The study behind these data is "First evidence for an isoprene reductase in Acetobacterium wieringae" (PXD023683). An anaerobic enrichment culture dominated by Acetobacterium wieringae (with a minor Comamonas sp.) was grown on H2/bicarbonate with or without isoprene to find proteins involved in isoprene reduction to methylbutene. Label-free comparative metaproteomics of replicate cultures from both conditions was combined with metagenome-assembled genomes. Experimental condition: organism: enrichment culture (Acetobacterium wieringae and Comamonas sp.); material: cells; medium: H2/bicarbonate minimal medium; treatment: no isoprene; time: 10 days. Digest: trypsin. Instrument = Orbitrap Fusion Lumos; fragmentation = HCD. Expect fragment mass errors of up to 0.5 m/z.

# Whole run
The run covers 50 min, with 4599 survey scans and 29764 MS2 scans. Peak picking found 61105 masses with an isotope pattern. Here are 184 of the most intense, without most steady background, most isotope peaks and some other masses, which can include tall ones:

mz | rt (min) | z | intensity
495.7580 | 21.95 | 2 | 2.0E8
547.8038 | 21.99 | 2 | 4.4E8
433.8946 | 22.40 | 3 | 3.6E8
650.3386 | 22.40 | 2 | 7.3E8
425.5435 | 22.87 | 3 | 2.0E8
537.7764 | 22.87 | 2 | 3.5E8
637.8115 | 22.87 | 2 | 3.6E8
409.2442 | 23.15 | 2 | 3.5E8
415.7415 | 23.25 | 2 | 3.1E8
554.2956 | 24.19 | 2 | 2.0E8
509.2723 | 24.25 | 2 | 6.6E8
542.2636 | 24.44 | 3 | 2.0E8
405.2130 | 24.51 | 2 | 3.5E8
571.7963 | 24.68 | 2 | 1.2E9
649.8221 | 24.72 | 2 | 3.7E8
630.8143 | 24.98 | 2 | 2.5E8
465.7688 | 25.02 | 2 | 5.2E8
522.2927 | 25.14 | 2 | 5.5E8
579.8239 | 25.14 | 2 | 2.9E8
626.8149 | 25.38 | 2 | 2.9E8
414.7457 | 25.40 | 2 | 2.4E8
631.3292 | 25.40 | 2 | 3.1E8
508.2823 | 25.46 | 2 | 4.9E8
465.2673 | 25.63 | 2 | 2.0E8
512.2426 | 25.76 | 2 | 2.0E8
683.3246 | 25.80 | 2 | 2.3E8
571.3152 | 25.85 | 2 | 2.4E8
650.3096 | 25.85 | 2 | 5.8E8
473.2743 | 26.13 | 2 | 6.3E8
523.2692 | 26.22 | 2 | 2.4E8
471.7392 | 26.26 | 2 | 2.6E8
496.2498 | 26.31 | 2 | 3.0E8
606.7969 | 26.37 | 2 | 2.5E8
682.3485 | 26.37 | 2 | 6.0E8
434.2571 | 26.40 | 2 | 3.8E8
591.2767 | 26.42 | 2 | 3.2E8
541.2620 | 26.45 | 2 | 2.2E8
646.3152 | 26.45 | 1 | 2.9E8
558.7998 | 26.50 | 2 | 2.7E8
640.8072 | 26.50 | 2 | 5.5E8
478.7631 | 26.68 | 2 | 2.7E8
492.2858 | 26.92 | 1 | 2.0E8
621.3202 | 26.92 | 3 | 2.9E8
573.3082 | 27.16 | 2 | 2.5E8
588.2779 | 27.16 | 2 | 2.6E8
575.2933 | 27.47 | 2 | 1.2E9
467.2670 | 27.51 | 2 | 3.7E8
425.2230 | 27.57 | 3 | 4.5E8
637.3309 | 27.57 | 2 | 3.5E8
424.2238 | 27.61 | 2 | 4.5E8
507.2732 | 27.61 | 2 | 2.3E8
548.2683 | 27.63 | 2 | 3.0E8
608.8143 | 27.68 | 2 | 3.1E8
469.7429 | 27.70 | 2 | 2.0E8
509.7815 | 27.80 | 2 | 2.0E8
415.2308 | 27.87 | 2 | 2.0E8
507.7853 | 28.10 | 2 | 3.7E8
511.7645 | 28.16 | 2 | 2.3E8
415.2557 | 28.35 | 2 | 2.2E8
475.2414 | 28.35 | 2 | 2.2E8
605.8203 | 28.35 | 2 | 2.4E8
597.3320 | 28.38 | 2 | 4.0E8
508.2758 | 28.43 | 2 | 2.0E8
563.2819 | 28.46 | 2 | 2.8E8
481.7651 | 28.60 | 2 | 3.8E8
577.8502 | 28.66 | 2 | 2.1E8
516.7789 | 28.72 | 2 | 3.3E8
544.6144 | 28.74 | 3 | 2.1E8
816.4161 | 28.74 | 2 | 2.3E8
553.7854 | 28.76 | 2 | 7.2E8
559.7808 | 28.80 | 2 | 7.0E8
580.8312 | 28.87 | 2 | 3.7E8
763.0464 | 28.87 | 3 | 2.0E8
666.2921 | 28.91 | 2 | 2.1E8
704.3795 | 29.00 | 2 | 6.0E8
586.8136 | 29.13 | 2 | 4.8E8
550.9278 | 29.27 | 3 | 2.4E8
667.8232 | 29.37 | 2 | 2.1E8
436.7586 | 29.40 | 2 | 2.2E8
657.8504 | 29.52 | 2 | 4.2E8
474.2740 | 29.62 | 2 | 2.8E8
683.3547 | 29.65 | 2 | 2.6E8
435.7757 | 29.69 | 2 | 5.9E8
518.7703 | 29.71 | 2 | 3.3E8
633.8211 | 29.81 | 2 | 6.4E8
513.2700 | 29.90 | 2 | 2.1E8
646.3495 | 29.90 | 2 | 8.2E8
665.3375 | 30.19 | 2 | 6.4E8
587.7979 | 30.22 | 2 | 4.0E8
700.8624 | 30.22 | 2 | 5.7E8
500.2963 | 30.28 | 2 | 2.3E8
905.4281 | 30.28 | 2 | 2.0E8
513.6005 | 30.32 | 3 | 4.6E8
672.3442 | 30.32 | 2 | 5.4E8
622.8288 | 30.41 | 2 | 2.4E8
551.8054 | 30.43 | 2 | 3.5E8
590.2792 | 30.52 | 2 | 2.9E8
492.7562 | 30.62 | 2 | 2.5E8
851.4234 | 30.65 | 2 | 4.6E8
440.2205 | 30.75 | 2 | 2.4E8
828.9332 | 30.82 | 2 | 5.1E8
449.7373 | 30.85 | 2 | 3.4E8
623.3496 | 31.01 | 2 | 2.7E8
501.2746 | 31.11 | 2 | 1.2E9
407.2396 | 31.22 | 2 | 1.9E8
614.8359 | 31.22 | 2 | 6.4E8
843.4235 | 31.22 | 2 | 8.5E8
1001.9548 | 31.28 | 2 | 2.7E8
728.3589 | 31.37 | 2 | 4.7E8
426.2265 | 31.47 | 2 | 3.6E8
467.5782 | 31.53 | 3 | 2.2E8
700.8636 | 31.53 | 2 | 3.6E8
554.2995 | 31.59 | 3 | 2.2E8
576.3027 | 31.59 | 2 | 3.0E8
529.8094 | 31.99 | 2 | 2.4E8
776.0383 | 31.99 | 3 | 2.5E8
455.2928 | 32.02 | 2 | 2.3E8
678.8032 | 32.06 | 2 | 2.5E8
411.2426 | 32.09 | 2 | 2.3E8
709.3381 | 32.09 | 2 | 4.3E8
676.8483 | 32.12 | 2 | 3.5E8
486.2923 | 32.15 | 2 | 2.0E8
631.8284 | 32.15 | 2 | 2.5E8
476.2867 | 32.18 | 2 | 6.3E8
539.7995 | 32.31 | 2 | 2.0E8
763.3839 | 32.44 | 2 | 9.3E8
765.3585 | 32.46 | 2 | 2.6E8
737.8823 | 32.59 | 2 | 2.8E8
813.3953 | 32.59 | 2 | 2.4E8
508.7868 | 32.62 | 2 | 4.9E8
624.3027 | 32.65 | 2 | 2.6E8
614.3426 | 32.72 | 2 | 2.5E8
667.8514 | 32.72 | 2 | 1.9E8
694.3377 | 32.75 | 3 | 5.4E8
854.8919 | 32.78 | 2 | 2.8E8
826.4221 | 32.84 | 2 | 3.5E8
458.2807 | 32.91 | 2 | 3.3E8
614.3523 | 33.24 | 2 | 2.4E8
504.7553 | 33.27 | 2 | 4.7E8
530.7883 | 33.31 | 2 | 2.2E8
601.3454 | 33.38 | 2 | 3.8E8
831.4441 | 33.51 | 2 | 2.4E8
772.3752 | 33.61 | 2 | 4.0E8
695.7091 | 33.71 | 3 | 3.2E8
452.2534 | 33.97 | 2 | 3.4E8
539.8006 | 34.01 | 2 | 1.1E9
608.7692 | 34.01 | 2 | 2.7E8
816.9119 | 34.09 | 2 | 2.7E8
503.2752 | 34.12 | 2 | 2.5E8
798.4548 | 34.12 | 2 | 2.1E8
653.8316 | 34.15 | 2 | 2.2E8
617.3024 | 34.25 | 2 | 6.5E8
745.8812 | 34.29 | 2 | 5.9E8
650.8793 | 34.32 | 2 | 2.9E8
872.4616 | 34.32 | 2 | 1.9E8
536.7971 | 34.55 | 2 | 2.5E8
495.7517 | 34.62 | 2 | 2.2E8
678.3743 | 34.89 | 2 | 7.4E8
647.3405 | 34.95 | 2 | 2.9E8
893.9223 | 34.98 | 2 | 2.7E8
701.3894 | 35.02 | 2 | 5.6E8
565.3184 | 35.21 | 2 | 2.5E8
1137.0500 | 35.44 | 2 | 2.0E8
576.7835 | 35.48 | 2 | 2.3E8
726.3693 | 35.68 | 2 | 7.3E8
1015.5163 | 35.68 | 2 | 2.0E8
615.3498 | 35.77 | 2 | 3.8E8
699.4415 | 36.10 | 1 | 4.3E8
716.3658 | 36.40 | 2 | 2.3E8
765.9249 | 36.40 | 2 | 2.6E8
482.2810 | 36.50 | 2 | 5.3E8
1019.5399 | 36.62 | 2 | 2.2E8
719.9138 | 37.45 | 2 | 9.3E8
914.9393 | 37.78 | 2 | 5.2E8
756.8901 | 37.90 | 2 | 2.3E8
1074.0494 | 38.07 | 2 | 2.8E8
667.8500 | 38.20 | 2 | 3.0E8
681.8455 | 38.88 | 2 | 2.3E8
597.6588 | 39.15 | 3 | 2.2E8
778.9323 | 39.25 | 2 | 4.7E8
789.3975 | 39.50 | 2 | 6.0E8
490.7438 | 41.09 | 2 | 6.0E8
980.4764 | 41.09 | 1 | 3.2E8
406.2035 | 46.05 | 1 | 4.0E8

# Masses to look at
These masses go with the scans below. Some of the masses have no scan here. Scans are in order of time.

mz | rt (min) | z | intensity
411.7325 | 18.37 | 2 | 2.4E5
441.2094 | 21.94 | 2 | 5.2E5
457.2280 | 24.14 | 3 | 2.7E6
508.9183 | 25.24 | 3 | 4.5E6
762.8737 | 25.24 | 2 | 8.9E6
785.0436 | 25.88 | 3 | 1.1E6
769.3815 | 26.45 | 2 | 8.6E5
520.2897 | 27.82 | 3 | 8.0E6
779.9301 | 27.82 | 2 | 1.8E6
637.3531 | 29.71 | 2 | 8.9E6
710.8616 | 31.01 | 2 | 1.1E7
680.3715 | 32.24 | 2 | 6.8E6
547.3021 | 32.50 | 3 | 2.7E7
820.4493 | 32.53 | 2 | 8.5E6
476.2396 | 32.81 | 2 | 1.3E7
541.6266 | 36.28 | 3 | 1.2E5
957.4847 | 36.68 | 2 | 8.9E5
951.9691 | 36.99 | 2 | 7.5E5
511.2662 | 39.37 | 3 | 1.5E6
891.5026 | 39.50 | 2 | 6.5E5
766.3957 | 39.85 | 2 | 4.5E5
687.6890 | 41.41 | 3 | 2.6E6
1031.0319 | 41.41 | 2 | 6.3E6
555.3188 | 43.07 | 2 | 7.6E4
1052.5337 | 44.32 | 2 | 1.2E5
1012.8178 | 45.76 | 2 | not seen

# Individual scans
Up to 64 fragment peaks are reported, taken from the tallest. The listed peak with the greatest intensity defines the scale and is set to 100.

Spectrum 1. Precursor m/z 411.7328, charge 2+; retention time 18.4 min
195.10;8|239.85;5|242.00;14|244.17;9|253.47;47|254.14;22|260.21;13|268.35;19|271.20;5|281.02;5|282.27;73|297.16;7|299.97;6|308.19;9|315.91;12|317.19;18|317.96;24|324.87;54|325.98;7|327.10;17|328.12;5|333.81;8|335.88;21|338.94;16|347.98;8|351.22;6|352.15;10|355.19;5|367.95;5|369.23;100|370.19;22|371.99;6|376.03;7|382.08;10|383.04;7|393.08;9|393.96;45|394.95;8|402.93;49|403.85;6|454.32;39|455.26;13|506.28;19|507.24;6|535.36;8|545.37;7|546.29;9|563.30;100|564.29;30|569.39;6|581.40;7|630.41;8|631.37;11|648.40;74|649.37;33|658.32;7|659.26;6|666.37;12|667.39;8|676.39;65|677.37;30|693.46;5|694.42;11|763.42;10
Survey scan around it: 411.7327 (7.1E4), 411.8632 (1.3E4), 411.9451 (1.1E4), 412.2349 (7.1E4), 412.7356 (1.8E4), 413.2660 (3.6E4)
Fragment annotation:
m/z 260.21: y_2 +IK
m/z 317.19: y_3 +G
m/z 454.32: y_4 +H
m/z 569.39: y_5 +D
m/z 666.37: y_6 +P
m/z 333.81: y_6²⁺
m/z 254.14: b_2 +RP
m/z 369.23: b_3 +D
m/z 506.28: b_4 +H
m/z 563.30: b_5 +G
m/z 282.27: b_5²⁺
m/z 676.39: b_6 +I
m/z 351.22: b_3-H2O
m/z 352.15: b_3-NH3
m/z 545.37: b_5-H2O
m/z 546.29: b_5-NH3
m/z 658.32: b_6-H2O
m/z 402.93: parent-H2O²⁺
m/z 370.19: b_3 13C
m/z 455.26: y_4 13C
m/z 507.24: b_4 13C
m/z 564.29: b_5 13C
m/z 677.37: b_6 13C
Suggested sequence: RPDHGIK (confident)

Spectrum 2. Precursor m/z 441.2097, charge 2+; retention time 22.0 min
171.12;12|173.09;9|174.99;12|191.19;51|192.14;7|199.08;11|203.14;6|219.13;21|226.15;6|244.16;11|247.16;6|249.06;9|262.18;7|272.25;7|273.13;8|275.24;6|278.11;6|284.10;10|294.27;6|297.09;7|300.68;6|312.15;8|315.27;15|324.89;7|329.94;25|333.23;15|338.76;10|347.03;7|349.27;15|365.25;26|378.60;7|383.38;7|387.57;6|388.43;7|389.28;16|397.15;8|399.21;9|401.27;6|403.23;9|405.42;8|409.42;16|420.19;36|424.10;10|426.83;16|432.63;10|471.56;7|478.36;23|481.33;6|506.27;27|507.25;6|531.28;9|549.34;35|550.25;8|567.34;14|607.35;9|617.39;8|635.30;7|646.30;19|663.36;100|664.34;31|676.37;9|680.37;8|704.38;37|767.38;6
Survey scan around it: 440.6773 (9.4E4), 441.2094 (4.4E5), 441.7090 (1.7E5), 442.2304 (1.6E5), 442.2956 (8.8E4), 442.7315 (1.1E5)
Fragment annotation:
m/z 262.18: y_2 +SR
m/z 349.27: y_3 +S
m/z 420.19: y_4 +A
m/z 549.34: y_5 +E
m/z 275.24: y_5²⁺
m/z 663.36: y_6 +N
m/z 219.13: b_2 +AF
m/z 333.23: b_3 +N
m/z 244.16: y_2-H2O
m/z 403.23: y_4-NH3
m/z 531.28: y_5-H2O
m/z 646.30: y_6-NH3
m/z 315.27: b_3-H2O
m/z 191.19: a_2
m/z 550.25: y_5 13C
m/z 664.34: y_6 13C
Suggested sequence: AFNEASSR (confident)

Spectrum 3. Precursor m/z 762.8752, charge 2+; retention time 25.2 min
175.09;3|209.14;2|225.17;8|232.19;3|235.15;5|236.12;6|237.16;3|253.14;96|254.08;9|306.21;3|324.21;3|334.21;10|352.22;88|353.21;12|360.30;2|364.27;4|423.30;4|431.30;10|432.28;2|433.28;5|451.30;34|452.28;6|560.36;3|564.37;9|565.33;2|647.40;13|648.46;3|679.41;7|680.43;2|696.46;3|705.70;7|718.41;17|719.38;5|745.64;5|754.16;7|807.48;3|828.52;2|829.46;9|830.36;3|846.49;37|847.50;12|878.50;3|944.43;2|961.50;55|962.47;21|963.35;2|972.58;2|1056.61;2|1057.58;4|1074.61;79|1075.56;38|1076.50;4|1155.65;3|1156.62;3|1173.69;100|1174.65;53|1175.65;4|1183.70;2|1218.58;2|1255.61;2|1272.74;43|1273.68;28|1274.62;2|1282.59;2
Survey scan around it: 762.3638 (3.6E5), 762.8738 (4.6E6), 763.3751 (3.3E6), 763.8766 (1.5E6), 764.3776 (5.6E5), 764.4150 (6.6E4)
Fragment annotation:
m/z 175.09: y_1 +R
m/z 232.19: y_2 +G
m/z 360.30: y_3 +Q
m/z 431.30: y_4 +A
m/z 560.36: y_5 +E
m/z 647.40: y_6 +S
m/z 718.41: y_7 +A
m/z 846.49: y_8 +Q
m/z 961.50: y_9 +D
m/z 1074.61: y_10 +L
m/z 1173.69: y_11 +V
m/z 1272.74: y_12 +V
m/z 253.14: b_2 +DH
m/z 352.22: b_3 +V
m/z 451.30: b_4 +V
m/z 564.37: b_5 +L
m/z 679.41: b_6 +D
m/z 807.48: b_7 +Q
m/z 878.50: b_8 +A
m/z 828.52: y_8-H2O
m/z 829.46: y_8-NH3
m/z 944.43: y_9-NH3
m/z 1056.61: y_10-H2O
m/z 1057.58: y_10-NH3
m/z 1155.65: y_11-H2O
m/z 1156.62: y_11-NH3
m/z 1255.61: y_12-NH3
m/z 235.15: b_2-H2O
m/z 236.12: b_2-NH3
m/z 334.21: b_3-H2O
m/z 433.28: b_4-H2O
m/z 225.17: a_2
m/z 324.21: a_3
m/z 423.30: a_4
m/z 353.21: b_3 13C
m/z 432.28: y_4 13C
m/z 452.28: b_4 13C
m/z 565.33: b_5 13C
m/z 648.46: y_6 13C
m/z 680.43: b_6 13C
m/z 719.38: y_7 13C
m/z 830.36: y_8-NH3 13C
m/z 847.50: y_8 13C
m/z 962.47: y_9 13C
m/z 1075.56: y_10 13C
m/z 1174.65: y_11 13C
m/z 1273.68: y_12 13C
Suggested sequence: DHVVLDQASEAQGR (confident)

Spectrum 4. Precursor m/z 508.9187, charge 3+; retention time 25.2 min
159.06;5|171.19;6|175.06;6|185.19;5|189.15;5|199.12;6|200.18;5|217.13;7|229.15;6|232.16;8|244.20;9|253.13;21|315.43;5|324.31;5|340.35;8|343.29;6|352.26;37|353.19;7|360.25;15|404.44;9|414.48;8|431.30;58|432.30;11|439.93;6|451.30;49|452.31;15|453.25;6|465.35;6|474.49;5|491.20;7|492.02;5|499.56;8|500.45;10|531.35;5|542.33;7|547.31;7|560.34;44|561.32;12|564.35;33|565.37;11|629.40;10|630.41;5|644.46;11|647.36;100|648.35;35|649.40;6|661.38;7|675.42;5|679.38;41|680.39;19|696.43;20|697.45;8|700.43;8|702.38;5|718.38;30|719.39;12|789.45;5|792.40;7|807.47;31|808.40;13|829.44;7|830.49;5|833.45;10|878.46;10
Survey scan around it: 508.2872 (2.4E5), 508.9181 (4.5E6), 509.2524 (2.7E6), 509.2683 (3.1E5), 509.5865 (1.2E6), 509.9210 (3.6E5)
The same neutral mass as scan 3, at another charge and at about the same time. Shared peaks include scan 3's b_7, b_8, y_2, y_3, y_4, y_5, y_6 and y_7.
Fragment annotation:
m/z 232.16: y_2 +GR
m/z 360.25: y_3 +Q
m/z 431.30: y_4 +A
m/z 560.34: y_5 +E
m/z 647.36: y_6 +S
m/z 718.38: y_7 +A
m/z 253.13: b_2 +DH
m/z 352.26: b_3 +V
m/z 451.30: b_4 +V
m/z 564.35: b_5 +L
m/z 679.38: b_6 +D
m/z 340.35: b_6²⁺
m/z 807.47: b_7 +Q
m/z 404.44: b_7²⁺
m/z 878.46: b_8 +A
m/z 439.93: b_8²⁺
m/z 542.33: y_5-H2O
m/z 629.40: y_6-H2O
m/z 700.43: y_7-H2O
m/z 829.44: y_8-NH3
m/z 696.43: y_13-H2O²⁺
m/z 661.38: b_6-H2O
m/z 789.45: b_7-H2O
m/z 353.19: b_3 13C
m/z 432.30: y_4 13C
m/z 452.31: b_4 13C
m/z 561.32: y_5 13C
m/z 565.37: b_5 13C
m/z 648.35: y_6 13C
m/z 680.39: b_6 13C
m/z 719.39: y_7 13C
m/z 808.40: b_7 13C
Suggested sequence: DHVVLDQASEAQGR (confident)

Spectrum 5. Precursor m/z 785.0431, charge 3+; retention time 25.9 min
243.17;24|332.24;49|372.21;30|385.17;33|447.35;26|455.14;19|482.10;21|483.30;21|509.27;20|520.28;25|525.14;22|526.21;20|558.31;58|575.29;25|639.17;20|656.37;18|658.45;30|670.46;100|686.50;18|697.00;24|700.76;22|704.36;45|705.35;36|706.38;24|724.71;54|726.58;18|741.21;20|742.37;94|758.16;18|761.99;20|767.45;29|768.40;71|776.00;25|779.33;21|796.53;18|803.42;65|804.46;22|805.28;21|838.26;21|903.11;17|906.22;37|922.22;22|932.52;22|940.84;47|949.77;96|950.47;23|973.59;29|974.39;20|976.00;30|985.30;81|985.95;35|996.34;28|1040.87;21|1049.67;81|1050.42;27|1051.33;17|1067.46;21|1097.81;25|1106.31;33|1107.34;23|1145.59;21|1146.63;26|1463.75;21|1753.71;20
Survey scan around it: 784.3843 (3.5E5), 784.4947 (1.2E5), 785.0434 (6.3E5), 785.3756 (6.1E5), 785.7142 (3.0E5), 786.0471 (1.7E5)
Fragment annotation:
m/z 332.24: y_3 +GQK
m/z 447.35: y_4 +D
m/z 575.29: y_5 +K
m/z 704.36: y_6 +E
m/z 803.42: y_7 +V
m/z 973.59: y_9 +GI
m/z 1145.59: y_11 +GD
m/z 1753.71: y_16
m/z 906.22: y_17²⁺ +G
m/z 949.77: y_18²⁺ +S
m/z 985.30: y_19²⁺ +A
m/z 1049.67: y_20²⁺ +E
m/z 1106.31: y_21²⁺ +L
m/z 385.17: b_4
m/z 776.00: b_16²⁺
m/z 558.31: y_5-NH3
m/z 976.00: y_19-H2O²⁺
m/z 779.33: parent-H2O³⁺
m/z 804.46: y_7 13C
Suggested sequence: AALEASGYKDSDGDGIVEKDGQK (confident)

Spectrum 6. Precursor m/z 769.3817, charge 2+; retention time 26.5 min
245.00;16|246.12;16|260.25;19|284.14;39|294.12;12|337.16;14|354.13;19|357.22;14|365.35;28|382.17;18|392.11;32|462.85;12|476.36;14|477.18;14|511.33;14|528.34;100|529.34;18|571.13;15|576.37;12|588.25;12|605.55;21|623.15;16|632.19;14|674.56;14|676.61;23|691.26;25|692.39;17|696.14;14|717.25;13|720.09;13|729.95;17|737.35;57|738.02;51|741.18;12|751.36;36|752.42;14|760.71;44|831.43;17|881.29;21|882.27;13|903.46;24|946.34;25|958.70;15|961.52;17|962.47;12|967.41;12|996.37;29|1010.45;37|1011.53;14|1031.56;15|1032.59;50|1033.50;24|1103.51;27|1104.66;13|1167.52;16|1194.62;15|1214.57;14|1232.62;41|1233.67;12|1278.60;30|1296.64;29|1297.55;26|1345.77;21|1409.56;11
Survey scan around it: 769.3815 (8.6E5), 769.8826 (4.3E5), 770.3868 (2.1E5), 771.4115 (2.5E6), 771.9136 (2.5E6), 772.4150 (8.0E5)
Fragment annotation:
m/z 260.25: y_2 +IK
m/z 528.34: y_5 +PGN
m/z 691.26: y_6 +Y
m/z 967.41: y_8 +M[+15.9949]E
m/z 1167.52: y_10 +AE
m/z 1296.64: y_11 +E
m/z 1409.56: y_12 +I
m/z 1010.45: b_8
m/z 1278.60: b_11 +PGN
m/z 357.22: y_3-NH3
m/z 511.33: y_5-NH3
m/z 354.13: b_3-NH3
m/z 760.71: parent-H2O²⁺
m/z 529.34: y_5 13C
m/z 1011.53: b_8 13C
m/z 1297.55: y_11 13C
Suggested sequence: KIEAEM[+15.9949]EYPGNIK (confident)

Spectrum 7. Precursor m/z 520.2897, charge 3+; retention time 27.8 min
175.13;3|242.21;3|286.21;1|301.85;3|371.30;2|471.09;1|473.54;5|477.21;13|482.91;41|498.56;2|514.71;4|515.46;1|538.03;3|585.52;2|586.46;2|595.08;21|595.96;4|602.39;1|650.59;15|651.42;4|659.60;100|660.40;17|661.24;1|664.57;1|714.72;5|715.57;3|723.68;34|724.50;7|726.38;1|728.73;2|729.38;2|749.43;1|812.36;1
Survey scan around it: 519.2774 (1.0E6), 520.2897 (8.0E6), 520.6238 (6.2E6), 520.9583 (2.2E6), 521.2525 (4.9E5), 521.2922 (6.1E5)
Fragment annotation:
m/z 175.13: y_1 +R
m/z 301.85: y_5²⁺
m/z 473.54: y_8²⁺ +TLE
m/z 538.03: y_9²⁺ +E
m/z 595.08: y_10²⁺ +N
m/z 659.60: y_11²⁺ +E
m/z 723.68: y_12²⁺ +K
m/z 482.91: y_12³⁺
m/z 242.21: b_2 +IK
m/z 650.59: y_11-H2O²⁺
Suggested sequence: IKENETLESALRR (confident)

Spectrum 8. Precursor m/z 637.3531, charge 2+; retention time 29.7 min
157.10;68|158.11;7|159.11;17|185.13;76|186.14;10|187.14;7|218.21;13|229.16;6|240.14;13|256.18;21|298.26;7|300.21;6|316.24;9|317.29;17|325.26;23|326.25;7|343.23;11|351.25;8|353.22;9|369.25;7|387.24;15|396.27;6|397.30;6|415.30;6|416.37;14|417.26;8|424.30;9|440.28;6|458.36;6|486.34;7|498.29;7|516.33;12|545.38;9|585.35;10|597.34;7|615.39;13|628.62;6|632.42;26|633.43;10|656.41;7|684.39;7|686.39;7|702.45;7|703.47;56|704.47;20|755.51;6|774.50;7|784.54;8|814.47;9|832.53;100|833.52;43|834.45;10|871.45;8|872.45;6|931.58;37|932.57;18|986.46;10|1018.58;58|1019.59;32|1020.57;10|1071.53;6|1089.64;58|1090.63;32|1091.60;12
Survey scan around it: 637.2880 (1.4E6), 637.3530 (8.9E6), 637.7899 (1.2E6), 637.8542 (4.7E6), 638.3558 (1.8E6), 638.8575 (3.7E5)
Fragment annotation:
m/z 218.21: y_2 +AK
m/z 317.29: y_3 +V
m/z 416.37: y_4 +V
m/z 545.38: y_5 +E
m/z 632.42: y_6 +S
m/z 703.47: y_7 +A
m/z 832.53: y_8 +E
m/z 931.58: y_9 +V
m/z 1018.58: y_10 +S
m/z 1089.64: y_11 +A
m/z 185.13: b_2 +AL
m/z 256.18: b_3 +A
m/z 343.23: b_4 +S
m/z 300.21: y_3-NH3
m/z 615.39: y_6-NH3
m/z 686.39: y_7-NH3
m/z 814.47: y_8-H2O
m/z 1071.53: y_11-H2O
m/z 325.26: b_4-H2O
m/z 424.30: b_5-H2O
m/z 157.10: a_2
m/z 628.62: parent-H2O²⁺
m/z 633.43: y_6 13C
m/z 704.47: y_7 13C
m/z 833.52: y_8 13C
m/z 932.57: y_9 13C
m/z 1019.59: y_10 13C
m/z 1090.63: y_11 13C
Suggested sequence: ALASVEASEVVAK (confident)

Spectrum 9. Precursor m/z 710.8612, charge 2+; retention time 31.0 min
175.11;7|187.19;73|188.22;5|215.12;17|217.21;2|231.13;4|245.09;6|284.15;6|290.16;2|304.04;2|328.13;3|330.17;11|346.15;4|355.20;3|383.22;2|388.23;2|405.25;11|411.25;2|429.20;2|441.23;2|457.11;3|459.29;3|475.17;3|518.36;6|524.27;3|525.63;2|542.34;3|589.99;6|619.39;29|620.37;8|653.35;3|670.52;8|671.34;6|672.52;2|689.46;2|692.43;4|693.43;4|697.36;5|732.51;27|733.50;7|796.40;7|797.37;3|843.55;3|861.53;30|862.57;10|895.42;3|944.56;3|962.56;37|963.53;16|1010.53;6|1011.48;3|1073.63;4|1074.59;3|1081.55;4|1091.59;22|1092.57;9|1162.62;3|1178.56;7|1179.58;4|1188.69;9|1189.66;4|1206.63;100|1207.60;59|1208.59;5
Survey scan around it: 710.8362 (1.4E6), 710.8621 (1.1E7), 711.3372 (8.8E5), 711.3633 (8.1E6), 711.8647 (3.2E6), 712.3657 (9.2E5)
Fragment annotation:
m/z 175.11: y_1 +R
m/z 405.25: y_3 +TE
m/z 518.36: y_4 +I
m/z 619.39: y_5 +T
m/z 732.51: y_6 +I
m/z 861.53: y_7 +E
m/z 962.56: y_8 +T
m/z 1091.59: y_9 +E
m/z 1206.63: y_10 +D
m/z 215.12: b_2 +TI
m/z 330.17: b_3 +D
m/z 459.29: b_4 +E
m/z 689.46: b_6 +TE
m/z 388.23: y_3-NH3
m/z 843.55: y_7-H2O
m/z 944.56: y_8-H2O
m/z 1073.63: y_9-H2O
m/z 1188.69: y_10-H2O
m/z 441.23: b_4-H2O
m/z 542.34: b_5-H2O
m/z 187.19: a_2
m/z 620.37: y_5 13C
m/z 733.50: y_6 13C
m/z 862.57: y_7 13C
m/z 963.53: y_8 13C
m/z 1092.57: y_9 13C
m/z 1207.60: y_10 13C
Suggested sequence: TIDETEITITER (confident)

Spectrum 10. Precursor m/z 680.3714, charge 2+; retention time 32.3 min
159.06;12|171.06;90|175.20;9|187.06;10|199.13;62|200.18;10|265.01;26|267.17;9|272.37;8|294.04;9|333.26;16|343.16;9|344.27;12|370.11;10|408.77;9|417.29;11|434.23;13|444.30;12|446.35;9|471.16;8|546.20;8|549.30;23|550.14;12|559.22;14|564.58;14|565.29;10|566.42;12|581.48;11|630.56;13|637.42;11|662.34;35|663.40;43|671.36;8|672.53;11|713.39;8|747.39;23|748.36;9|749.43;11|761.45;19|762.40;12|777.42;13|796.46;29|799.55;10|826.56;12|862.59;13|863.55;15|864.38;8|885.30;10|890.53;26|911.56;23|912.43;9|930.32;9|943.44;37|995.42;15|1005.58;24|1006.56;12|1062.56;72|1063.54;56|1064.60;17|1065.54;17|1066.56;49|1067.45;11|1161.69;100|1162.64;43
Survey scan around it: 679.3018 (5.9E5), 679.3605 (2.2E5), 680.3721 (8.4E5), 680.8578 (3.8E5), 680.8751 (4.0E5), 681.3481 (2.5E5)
Fragment annotation:
m/z 333.26: y_3 +SVK
m/z 434.23: y_4 +T
m/z 549.30: y_5 +D
m/z 662.34: y_6 +L
m/z 761.45: y_7 +V
m/z 890.53: y_8 +E
m/z 1005.58: y_9 +D
m/z 1062.56: y_10 +G
m/z 1161.69: y_11 +V
m/z 581.48: y_11²⁺
m/z 199.13: b_2 +VV
m/z 417.29: y_4-NH3
m/z 171.06: a_2
m/z 671.36: parent-H2O²⁺
m/z 762.40: y_7 13C
m/z 1006.56: y_9 13C
m/z 1063.54: y_10 13C
m/z 1162.64: y_11 13C
Suggested sequence: VVVGDEVLDTSVK (confident)

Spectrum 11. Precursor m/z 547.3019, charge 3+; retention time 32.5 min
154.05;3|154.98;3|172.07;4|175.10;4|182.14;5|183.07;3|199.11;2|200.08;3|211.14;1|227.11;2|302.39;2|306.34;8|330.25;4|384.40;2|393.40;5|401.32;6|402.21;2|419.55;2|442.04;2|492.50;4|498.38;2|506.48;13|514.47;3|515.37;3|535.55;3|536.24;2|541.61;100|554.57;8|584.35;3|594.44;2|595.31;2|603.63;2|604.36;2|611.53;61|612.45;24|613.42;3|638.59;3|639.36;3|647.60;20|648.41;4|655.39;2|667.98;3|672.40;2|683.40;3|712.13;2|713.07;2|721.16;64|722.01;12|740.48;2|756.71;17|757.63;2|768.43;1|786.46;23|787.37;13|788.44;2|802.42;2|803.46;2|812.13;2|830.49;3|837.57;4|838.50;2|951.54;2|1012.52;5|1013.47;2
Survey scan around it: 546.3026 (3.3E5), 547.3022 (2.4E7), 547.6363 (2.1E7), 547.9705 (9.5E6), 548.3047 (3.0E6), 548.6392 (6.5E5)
Fragment annotation:
m/z 175.10: y_1 +R
m/z 401.32: y_3 +LL
m/z 514.47: y_4 +I
m/z 611.53: y_5 +P
m/z 837.57: y_7 +PE
m/z 419.55: y_7²⁺
m/z 951.54: y_8 +N
m/z 554.57: y_9²⁺ +R
m/z 647.60: y_11²⁺ +AD
m/z 721.16: y_12²⁺ +F
m/z 756.71: y_13²⁺ +A
m/z 200.08: b_2 +QA
m/z 803.46: b_7
m/z 594.44: y_5-NH3
m/z 182.14: b_2-H2O
m/z 330.25: b_3-NH3
m/z 786.46: b_7-NH3
m/z 506.48: b_9-H2O²⁺
m/z 172.07: a_2
m/z 541.61: parent-H2O³⁺
m/z 612.45: y_5 13C
m/z 787.37: b_7-NH3 13C
m/z 838.50: y_7 13C
Suggested sequence: QAFADRNPEPILLR (confident)

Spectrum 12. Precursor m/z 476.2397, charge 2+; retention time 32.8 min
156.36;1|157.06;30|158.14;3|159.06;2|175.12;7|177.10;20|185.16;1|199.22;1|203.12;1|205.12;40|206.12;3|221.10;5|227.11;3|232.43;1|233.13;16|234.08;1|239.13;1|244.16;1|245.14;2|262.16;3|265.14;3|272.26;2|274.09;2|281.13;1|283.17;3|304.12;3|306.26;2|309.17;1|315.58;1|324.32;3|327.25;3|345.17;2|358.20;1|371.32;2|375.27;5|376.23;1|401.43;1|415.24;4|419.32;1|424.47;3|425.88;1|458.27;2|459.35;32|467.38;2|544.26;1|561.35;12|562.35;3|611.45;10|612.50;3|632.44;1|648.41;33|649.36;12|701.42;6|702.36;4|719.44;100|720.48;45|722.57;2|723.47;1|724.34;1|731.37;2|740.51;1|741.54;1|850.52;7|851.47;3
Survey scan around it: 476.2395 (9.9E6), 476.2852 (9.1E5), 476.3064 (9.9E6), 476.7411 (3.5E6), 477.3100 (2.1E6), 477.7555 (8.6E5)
Fragment annotation:
m/z 175.12: y_1 +R
m/z 262.16: y_2 +S
m/z 375.27: y_3 +L
m/z 561.35: y_4 +W
m/z 648.41: y_5 +S
m/z 719.44: y_6 +A
m/z 850.52: y_7 +M
m/z 233.13: b_2 +TM
m/z 304.12: b_3 +A
m/z 157.06: y_1-H2O
m/z 245.14: y_2-NH3
m/z 701.42: y_6-H2O
m/z 205.12: a_2
m/z 376.23: y_3 13C
m/z 562.35: y_4 13C
m/z 649.36: y_5 13C
m/z 720.48: y_6 13C
m/z 851.47: y_7 13C
Suggested sequence: TMASWLSR (confident)

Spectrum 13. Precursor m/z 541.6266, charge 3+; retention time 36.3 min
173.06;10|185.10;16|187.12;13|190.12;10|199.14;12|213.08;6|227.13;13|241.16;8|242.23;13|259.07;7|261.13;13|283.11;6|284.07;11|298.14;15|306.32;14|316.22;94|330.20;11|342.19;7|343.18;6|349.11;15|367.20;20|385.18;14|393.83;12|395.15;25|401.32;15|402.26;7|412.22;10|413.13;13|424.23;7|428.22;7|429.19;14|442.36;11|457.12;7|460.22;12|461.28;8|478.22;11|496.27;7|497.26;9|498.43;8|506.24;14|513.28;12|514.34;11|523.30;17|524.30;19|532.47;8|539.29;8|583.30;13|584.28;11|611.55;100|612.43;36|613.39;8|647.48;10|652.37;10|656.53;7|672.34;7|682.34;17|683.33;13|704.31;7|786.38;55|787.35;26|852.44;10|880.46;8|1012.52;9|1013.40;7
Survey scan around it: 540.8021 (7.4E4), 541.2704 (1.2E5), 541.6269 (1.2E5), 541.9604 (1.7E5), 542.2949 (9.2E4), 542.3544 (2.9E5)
Against scan 11, this peptide measures about 17.03 Da lighter. The peaks in common include that scan's y_5 and y_11²⁺. Moved by the same mass: scan 11's b_7 to 786.38.
Fragment annotation:
m/z 611.55: y_5
m/z 306.32: y_5²⁺
m/z 647.48: y_11²⁺
m/z 330.20: b_3 +[-17.0265]-QAF
m/z 672.34: b_6 +ADR
m/z 786.38: b_7 +N
m/z 393.83: b_7²⁺
m/z 442.36: b_8²⁺ +P
m/z 1012.52: b_9 +E
m/z 401.32: y_3 or b_4
m/z 612.43: y_5 13C
m/z 787.35: b_7 13C
m/z 1013.40: b_9 13C
Suggested sequence: [-17.0265]-QAFADRNPEPILLR (confident)

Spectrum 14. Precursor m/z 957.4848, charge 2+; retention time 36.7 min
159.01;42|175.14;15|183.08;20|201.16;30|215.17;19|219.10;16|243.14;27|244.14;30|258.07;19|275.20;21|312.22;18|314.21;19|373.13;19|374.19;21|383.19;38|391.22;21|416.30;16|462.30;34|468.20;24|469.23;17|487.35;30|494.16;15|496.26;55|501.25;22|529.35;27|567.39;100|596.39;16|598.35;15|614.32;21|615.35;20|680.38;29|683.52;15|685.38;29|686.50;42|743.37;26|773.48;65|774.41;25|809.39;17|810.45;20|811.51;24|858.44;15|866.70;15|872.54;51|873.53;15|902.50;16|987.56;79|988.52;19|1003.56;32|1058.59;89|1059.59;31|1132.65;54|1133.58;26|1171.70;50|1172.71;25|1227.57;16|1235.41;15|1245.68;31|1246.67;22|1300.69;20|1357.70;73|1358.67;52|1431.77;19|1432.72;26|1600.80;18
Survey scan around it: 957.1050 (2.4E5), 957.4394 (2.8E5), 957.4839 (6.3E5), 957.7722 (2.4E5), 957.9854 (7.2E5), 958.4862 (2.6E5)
Fragment annotation:
m/z 275.20: y_2 +QK
m/z 374.19: y_3 +V
m/z 487.35: y_4 +L
m/z 686.50: y_6 +AQ
m/z 872.54: y_8 +GE
m/z 987.56: y_9 +D
m/z 1058.59: y_10 +A
m/z 1171.70: y_11 +L
m/z 1300.69: y_12 +E
m/z 1357.70: y_13 +G
m/z 1600.80: y_15 +GW
m/z 243.14: b_2 +LE
m/z 314.21: b_3 +A
m/z 614.32: b_6 +GWG
m/z 743.37: b_7 +E
m/z 598.35: y_5-NH3
m/z 596.39: b_6-H2O
m/z 215.17: a_2
m/z 529.35: a_5
m/z 159.01: imm W
m/z 873.53: y_8 13C
m/z 988.52: y_9 13C
m/z 1059.59: y_10 13C
m/z 1172.71: y_11 13C
m/z 1358.67: y_13 13C
Suggested sequence: LEAGWGELADGEAQLVQK (confident)

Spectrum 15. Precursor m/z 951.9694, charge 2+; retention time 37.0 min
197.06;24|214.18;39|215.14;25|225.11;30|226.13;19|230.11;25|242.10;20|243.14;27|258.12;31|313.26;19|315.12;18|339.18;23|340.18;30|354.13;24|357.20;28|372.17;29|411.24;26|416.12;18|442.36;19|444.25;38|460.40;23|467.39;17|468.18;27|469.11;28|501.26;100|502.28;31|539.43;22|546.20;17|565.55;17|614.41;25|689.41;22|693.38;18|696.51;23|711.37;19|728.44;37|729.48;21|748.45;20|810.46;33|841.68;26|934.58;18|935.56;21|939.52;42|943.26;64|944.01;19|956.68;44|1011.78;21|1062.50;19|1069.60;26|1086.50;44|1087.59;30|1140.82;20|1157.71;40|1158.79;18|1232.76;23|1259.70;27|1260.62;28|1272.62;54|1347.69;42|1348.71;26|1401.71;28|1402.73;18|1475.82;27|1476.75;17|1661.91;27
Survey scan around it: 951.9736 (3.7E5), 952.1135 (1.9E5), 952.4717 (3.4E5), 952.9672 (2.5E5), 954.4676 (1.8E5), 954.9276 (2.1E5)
Fragment annotation:
m/z 444.25: y_4
m/z 501.26: y_5 +G
m/z 614.41: y_6 +I
m/z 728.44: y_7 +N
m/z 956.68: y_9 +DL
m/z 1069.60: y_10 +L
m/z 1232.76: y_11 +Y
m/z 1347.69: y_12 +D
m/z 1475.82: y_14 +GA
m/z 1661.91: y_16 +DA
m/z 242.10: b_2 +QL
m/z 357.20: b_3 +D
m/z 1062.50: b_10
m/z 1402.73: b_13 +LNI
m/z 258.12: y_2-H2O
m/z 711.37: y_7-NH3
m/z 939.52: y_9-NH3
m/z 1401.71: y_13-NH3
m/z 225.11: b_2-NH3
m/z 339.18: b_3-H2O
m/z 340.18: b_3-NH3
m/z 411.24: b_4-NH3
m/z 467.39: b_5-H2O
m/z 468.18: b_5-NH3
m/z 1272.62: b_12-NH3
m/z 214.18: a_2
m/z 943.26: parent-H2O²⁺
m/z 502.28: y_5 13C
m/z 729.48: y_7 13C
m/z 1348.71: y_12 13C
m/z 1476.75: y_14 13C
Suggested sequence: QLDAGADYLDLNIGPAEK (fairly confident)

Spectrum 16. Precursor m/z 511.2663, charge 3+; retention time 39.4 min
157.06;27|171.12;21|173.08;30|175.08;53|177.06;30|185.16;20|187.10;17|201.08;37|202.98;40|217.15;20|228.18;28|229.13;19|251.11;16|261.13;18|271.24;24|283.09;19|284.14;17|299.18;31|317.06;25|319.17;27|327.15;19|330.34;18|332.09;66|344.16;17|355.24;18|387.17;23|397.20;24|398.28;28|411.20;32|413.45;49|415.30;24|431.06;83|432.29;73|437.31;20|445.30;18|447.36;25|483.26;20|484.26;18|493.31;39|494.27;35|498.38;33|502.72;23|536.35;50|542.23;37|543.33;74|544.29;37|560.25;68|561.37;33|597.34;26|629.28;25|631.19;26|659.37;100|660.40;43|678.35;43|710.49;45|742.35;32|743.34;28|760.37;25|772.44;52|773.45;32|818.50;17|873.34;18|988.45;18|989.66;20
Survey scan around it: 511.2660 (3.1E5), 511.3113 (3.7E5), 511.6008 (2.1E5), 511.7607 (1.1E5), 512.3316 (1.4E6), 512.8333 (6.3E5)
Fragment annotation:
m/z 319.17: y_3 +GDK
m/z 560.25: y_5 +QL
m/z 659.37: y_6 +V
m/z 330.34: y_6²⁺
m/z 772.44: y_7 +L
m/z 387.17: y_7²⁺
m/z 988.45: y_9 +SE
m/z 202.98: b_2 +SD
m/z 332.09: b_3 +E
m/z 431.06: b_4 +V
m/z 631.19: b_6 +LS
m/z 760.37: b_7 +E
m/z 873.34: b_8 +L
m/z 437.31: b_8²⁺
m/z 175.08: a_2
m/z 561.37: y_5 13C
m/z 660.40: y_6 13C
m/z 773.45: y_7 13C
Suggested sequence: SDEVLSELVQLGDK (confident)

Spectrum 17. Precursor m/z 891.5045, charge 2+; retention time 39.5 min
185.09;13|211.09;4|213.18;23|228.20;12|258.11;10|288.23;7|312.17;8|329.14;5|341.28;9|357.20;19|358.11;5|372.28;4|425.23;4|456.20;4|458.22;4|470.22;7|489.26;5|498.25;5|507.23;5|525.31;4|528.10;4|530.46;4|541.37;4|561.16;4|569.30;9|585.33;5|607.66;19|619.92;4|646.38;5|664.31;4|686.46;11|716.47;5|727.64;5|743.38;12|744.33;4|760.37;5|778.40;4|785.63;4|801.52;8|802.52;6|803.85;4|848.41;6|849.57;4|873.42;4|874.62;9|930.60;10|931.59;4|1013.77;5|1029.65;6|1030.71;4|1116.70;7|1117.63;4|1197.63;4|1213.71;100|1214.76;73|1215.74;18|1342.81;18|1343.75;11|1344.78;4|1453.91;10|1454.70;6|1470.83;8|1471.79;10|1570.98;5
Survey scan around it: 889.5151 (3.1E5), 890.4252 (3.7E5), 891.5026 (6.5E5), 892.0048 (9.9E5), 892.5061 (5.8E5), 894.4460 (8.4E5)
Fragment annotation:
m/z 288.23: y_2 +LR
m/z 585.33: y_5 +IAI
m/z 686.46: y_6 +T
m/z 801.52: y_7 +D
m/z 930.60: y_8 +E
m/z 1029.65: y_9 +V
m/z 1116.70: y_10 +S
m/z 1213.71: y_11 +P
m/z 607.66: y_11²⁺
m/z 1342.81: y_12 +E
m/z 1470.83: y_13 +Q
m/z 785.63: y_14²⁺ +V
m/z 213.18: b_2 +VL
m/z 312.17: b_3 +V
m/z 569.30: b_5 +QE
m/z 1197.63: b_11
m/z 185.09: a_2
m/z 541.37: a_5
m/z 931.59: y_8 13C
m/z 1030.71: y_9 13C
m/z 1117.63: y_10 13C
m/z 1214.76: y_11 13C
m/z 1343.75: y_12 13C
Suggested sequence: VLVQEPSVEDTIAILR (confident)

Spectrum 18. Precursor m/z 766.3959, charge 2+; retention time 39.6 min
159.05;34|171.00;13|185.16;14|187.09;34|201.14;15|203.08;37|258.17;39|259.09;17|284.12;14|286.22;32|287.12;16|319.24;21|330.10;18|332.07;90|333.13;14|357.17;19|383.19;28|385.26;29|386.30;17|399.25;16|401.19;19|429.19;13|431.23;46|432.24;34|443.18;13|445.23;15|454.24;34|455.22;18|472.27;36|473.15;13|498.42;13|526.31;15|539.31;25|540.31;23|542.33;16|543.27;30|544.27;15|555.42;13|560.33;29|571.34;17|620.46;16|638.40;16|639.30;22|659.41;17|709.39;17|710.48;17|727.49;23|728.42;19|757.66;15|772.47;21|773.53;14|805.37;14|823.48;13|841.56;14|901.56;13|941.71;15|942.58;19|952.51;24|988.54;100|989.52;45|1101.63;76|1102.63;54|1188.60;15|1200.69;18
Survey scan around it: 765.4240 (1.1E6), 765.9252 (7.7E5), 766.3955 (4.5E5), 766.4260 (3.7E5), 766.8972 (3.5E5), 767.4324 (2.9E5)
The same neutral mass as scan 16, at another charge and at about the same time. Recurring here: that scan's b_2, b_3, b_4, y_3, y_5, y_6, y_7 and y_9.
Fragment annotation:
m/z 319.24: y_3 +GDK
m/z 560.33: y_5 +QL
m/z 659.41: y_6 +V
m/z 772.47: y_7 +L
m/z 901.56: y_8 +E
m/z 988.54: y_9 +S
m/z 1101.63: y_10 +L
m/z 1200.69: y_11 +V
m/z 203.08: b_2 +SD
m/z 332.07: b_3 +E
m/z 431.23: b_4 +V
m/z 544.27: b_5 +L
m/z 543.27: y_5-NH3
m/z 185.16: b_2-H2O
m/z 526.31: b_5-H2O
m/z 542.33: y_5-H2O or y_10-H2O²⁺
m/z 757.66: parent-H2O²⁺
m/z 989.52: y_9 13C
m/z 1102.63: y_10 13C
Suggested sequence: SDEVLSELVQLGDK (confident)

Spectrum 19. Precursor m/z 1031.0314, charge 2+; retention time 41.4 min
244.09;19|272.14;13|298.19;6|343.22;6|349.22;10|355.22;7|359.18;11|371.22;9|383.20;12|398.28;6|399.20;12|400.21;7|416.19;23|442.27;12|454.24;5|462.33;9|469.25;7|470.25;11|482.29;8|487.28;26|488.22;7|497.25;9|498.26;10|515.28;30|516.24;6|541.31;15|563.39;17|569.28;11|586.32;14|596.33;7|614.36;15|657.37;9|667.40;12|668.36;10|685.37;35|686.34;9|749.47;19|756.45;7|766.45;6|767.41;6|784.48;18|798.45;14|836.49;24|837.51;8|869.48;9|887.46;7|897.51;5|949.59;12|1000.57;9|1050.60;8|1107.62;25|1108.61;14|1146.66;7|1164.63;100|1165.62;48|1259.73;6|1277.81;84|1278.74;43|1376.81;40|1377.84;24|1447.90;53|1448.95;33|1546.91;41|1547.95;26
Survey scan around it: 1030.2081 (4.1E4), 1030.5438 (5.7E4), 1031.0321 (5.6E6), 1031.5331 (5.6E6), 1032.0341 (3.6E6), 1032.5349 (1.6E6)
Fragment annotation:
m/z 349.22: y_3 +AMK
m/z 462.33: y_4 +L
m/z 563.39: y_5 +T
m/z 749.47: y_7 +GE
m/z 836.49: y_8 +S
m/z 949.59: y_9 +L
m/z 1050.60: y_10 +T
m/z 1107.62: y_11 +G
m/z 1164.63: y_12 +G
m/z 1277.81: y_13 +I
m/z 1376.81: y_14 +V
m/z 1447.90: y_15 +A
m/z 1546.91: y_16 +V
m/z 244.09: b_2 +DQ
m/z 359.18: b_3 +D
m/z 416.19: b_4 +G
m/z 515.28: b_5 +V
m/z 614.36: b_6 +V
m/z 685.37: b_7 +A
m/z 784.48: b_8 +V
m/z 897.51: b_9 +I
m/z 1146.66: y_12-H2O
m/z 1259.73: y_13-H2O
m/z 398.28: b_4-H2O
m/z 399.20: b_4-NH3
m/z 497.25: b_5-H2O
m/z 498.26: b_5-NH3
m/z 596.33: b_6-H2O
m/z 667.40: b_7-H2O
m/z 766.45: b_8-H2O
m/z 767.41: b_8-NH3
m/z 487.28: a_5
m/z 586.32: a_6
m/z 657.37: a_7
m/z 756.45: a_8
m/z 869.48: a_9
m/z 516.24: b_5 13C
m/z 686.34: b_7 13C
m/z 837.51: y_8 13C
m/z 1108.61: y_11 13C
m/z 1165.62: y_12 13C
m/z 1278.74: y_13 13C
m/z 1377.84: y_14 13C
m/z 1448.95: y_15 13C
m/z 1547.95: y_16 13C
Suggested sequence: DQDGVVAVIGGTLSGETLAMK (confident)

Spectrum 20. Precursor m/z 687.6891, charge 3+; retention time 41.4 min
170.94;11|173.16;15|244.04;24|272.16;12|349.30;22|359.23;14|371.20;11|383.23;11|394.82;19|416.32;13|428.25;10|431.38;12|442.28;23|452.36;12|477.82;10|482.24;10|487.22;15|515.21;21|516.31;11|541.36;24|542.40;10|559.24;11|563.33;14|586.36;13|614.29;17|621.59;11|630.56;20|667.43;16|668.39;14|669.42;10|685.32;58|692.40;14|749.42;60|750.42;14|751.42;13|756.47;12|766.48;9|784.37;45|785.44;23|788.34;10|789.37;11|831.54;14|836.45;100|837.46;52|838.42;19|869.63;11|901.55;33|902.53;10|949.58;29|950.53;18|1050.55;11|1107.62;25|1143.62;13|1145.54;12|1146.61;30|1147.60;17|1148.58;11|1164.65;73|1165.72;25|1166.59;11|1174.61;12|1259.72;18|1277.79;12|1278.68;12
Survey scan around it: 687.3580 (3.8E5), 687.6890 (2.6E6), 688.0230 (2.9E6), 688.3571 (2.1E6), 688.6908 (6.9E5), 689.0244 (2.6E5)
The same neutral mass as scan 19, at another charge and at about the same time. Shared peaks include that scan's y_5, y_7, y_8, y_9, y_10, y_11, y_12 and y_13.
Fragment annotation:
m/z 349.30: y_3 +AMK
m/z 563.33: y_5 +TL
m/z 692.40: y_6 +E
m/z 749.42: y_7 +G
m/z 836.45: y_8 +S
m/z 949.58: y_9 +L
m/z 1050.55: y_10 +T
m/z 1107.62: y_11 +G
m/z 1164.65: y_12 +G
m/z 1277.79: y_13 +I
m/z 244.04: b_2 +DQ
m/z 359.23: b_3 +D
m/z 416.32: b_4 +G
m/z 515.21: b_5 +V
m/z 614.29: b_6 +V
m/z 685.32: b_7 +A
m/z 784.37: b_8 +V
m/z 477.82: b_10²⁺ +IG
m/z 1146.61: y_12-H2O
m/z 1259.72: y_13-H2O
m/z 667.43: b_7-H2O
m/z 766.48: b_8-H2O
m/z 487.22: a_5
m/z 586.36: a_6
m/z 750.42: y_7 13C
m/z 785.44: b_8 13C
m/z 837.46: y_8 13C
m/z 950.53: y_9 13C
m/z 1147.60: y_12-H2O 13C
m/z 1165.72: y_12 13C
m/z 1278.68: y_13 13C
Suggested sequence: DQDGVVAVIGGTLSGETLAMK (confident)

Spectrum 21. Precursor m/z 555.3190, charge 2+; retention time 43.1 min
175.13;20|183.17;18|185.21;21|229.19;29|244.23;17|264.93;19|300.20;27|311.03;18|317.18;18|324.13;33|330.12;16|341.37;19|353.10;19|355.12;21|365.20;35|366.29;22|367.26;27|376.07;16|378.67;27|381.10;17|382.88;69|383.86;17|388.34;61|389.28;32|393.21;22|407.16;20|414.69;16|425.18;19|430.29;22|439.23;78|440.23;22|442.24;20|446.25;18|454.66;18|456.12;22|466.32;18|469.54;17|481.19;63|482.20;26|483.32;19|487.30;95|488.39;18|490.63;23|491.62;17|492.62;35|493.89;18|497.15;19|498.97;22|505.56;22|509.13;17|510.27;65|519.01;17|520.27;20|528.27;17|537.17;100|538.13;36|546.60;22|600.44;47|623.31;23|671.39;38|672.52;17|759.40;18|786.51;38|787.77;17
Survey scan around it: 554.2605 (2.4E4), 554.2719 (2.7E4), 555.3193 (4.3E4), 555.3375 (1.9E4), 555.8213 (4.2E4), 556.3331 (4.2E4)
Fragment annotation:
m/z 175.13: y_1 +R
m/z 317.18: y_3 +AA
m/z 388.34: y_4 +A
m/z 487.30: y_5 +V
m/z 244.23: y_5²⁺
m/z 600.44: y_6 +L
m/z 671.39: y_7 +A
m/z 786.51: y_8 +D
m/z 324.13: b_3 +[-17.0265]-QVL
m/z 439.23: b_4 +D
m/z 510.27: b_5 +A
m/z 623.31: b_6 +L
m/z 300.20: y_3-NH3
m/z 183.17: a_2
m/z 546.60: parent-H2O²⁺
m/z 440.23: b_4 13C
m/z 488.39: y_5 13C
m/z 672.52: y_7 13C
Suggested sequence: [-17.0265]-QVLDALVAAAR (confident)

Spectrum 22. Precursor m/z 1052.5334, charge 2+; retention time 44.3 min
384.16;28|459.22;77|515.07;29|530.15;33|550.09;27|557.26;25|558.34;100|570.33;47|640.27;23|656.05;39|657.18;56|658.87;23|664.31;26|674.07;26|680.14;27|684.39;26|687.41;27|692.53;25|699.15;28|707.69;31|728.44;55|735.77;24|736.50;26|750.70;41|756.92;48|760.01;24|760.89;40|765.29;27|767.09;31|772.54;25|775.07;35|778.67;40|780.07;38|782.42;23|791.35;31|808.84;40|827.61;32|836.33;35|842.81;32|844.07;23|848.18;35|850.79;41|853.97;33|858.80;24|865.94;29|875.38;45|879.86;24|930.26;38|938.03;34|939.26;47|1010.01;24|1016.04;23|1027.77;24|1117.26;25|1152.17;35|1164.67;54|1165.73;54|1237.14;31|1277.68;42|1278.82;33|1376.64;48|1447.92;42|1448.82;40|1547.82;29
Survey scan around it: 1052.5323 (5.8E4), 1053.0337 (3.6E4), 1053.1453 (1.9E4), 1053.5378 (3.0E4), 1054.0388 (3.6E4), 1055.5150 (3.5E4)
Fragment annotation:
m/z 692.53: y_6
m/z 836.33: y_8 +SG
m/z 1164.67: y_12
m/z 1277.68: y_13 +I
m/z 1376.64: y_14 +V
m/z 1447.92: y_15 +A
m/z 459.22: b_4
m/z 558.34: b_5 +V
m/z 657.18: b_6 +V
m/z 728.44: b_7 +A
m/z 827.61: b_8 +V
m/z 680.14: y_14-H2O²⁺
m/z 384.16: b_3-H2O
m/z 640.27: b_6-NH3
m/z 1278.82: y_13 13C
m/z 1448.82: y_15 13C
Suggested sequence: [+43.0058]-DQDGVVAVIGGTLSGETLAMK (tentative)

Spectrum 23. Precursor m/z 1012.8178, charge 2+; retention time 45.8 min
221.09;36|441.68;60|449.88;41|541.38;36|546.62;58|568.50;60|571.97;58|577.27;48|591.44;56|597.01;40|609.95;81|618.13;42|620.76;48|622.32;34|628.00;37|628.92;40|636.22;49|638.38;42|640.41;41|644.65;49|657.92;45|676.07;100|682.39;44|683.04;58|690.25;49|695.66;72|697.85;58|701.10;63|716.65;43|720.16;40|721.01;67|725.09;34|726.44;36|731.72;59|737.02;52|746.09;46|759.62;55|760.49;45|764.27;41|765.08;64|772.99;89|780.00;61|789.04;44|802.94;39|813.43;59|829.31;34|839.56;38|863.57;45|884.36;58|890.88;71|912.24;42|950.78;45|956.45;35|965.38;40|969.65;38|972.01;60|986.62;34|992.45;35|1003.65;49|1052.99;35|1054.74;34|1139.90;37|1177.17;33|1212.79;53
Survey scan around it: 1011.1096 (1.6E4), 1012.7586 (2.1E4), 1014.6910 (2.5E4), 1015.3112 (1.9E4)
Fragment annotation: -
Suggested sequence: unassigned

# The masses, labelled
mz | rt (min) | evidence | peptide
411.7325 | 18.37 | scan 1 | RPDHGIK
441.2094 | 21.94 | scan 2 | AFNEASSR
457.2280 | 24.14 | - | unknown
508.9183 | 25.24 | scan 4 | DHVVLDQASEAQGR
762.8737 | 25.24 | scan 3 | DHVVLDQASEAQGR
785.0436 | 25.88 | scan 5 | AALEASGYKDSDGDGIVEKDGQK
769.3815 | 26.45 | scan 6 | KIEAEM[+15.9949]EYPGNIK
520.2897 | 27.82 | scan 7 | IKENETLESALRR
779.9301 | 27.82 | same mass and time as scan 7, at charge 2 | IKENETLESALRR
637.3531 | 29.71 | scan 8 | ALASVEASEVVAK
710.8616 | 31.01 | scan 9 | TIDETEITITER
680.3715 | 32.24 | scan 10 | VVVGDEVLDTSVK
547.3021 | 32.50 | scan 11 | QAFADRNPEPILLR
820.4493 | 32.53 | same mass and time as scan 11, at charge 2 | QAFADRNPEPILLR
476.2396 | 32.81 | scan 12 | TMASWLSR
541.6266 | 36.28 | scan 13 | [-17.0265]-QAFADRNPEPILLR
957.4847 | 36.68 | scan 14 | LEAGWGELADGEAQLVQK
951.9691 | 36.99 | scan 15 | QLDAGADYLDLNIGPAEK
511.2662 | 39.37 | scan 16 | SDEVLSELVQLGDK
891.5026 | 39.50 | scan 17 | VLVQEPSVEDTIAILR
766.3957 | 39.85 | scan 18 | SDEVLSELVQLGDK
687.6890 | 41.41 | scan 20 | DQDGVVAVIGGTLSGETLAMK
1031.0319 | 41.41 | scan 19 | DQDGVVAVIGGTLSGETLAMK
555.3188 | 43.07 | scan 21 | [-17.0265]-QVLDALVAAAR
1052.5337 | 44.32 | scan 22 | [+43.0058]-DQDGVVAVIGGTLSGETLAMK (only a guess)
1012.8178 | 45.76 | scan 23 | unknown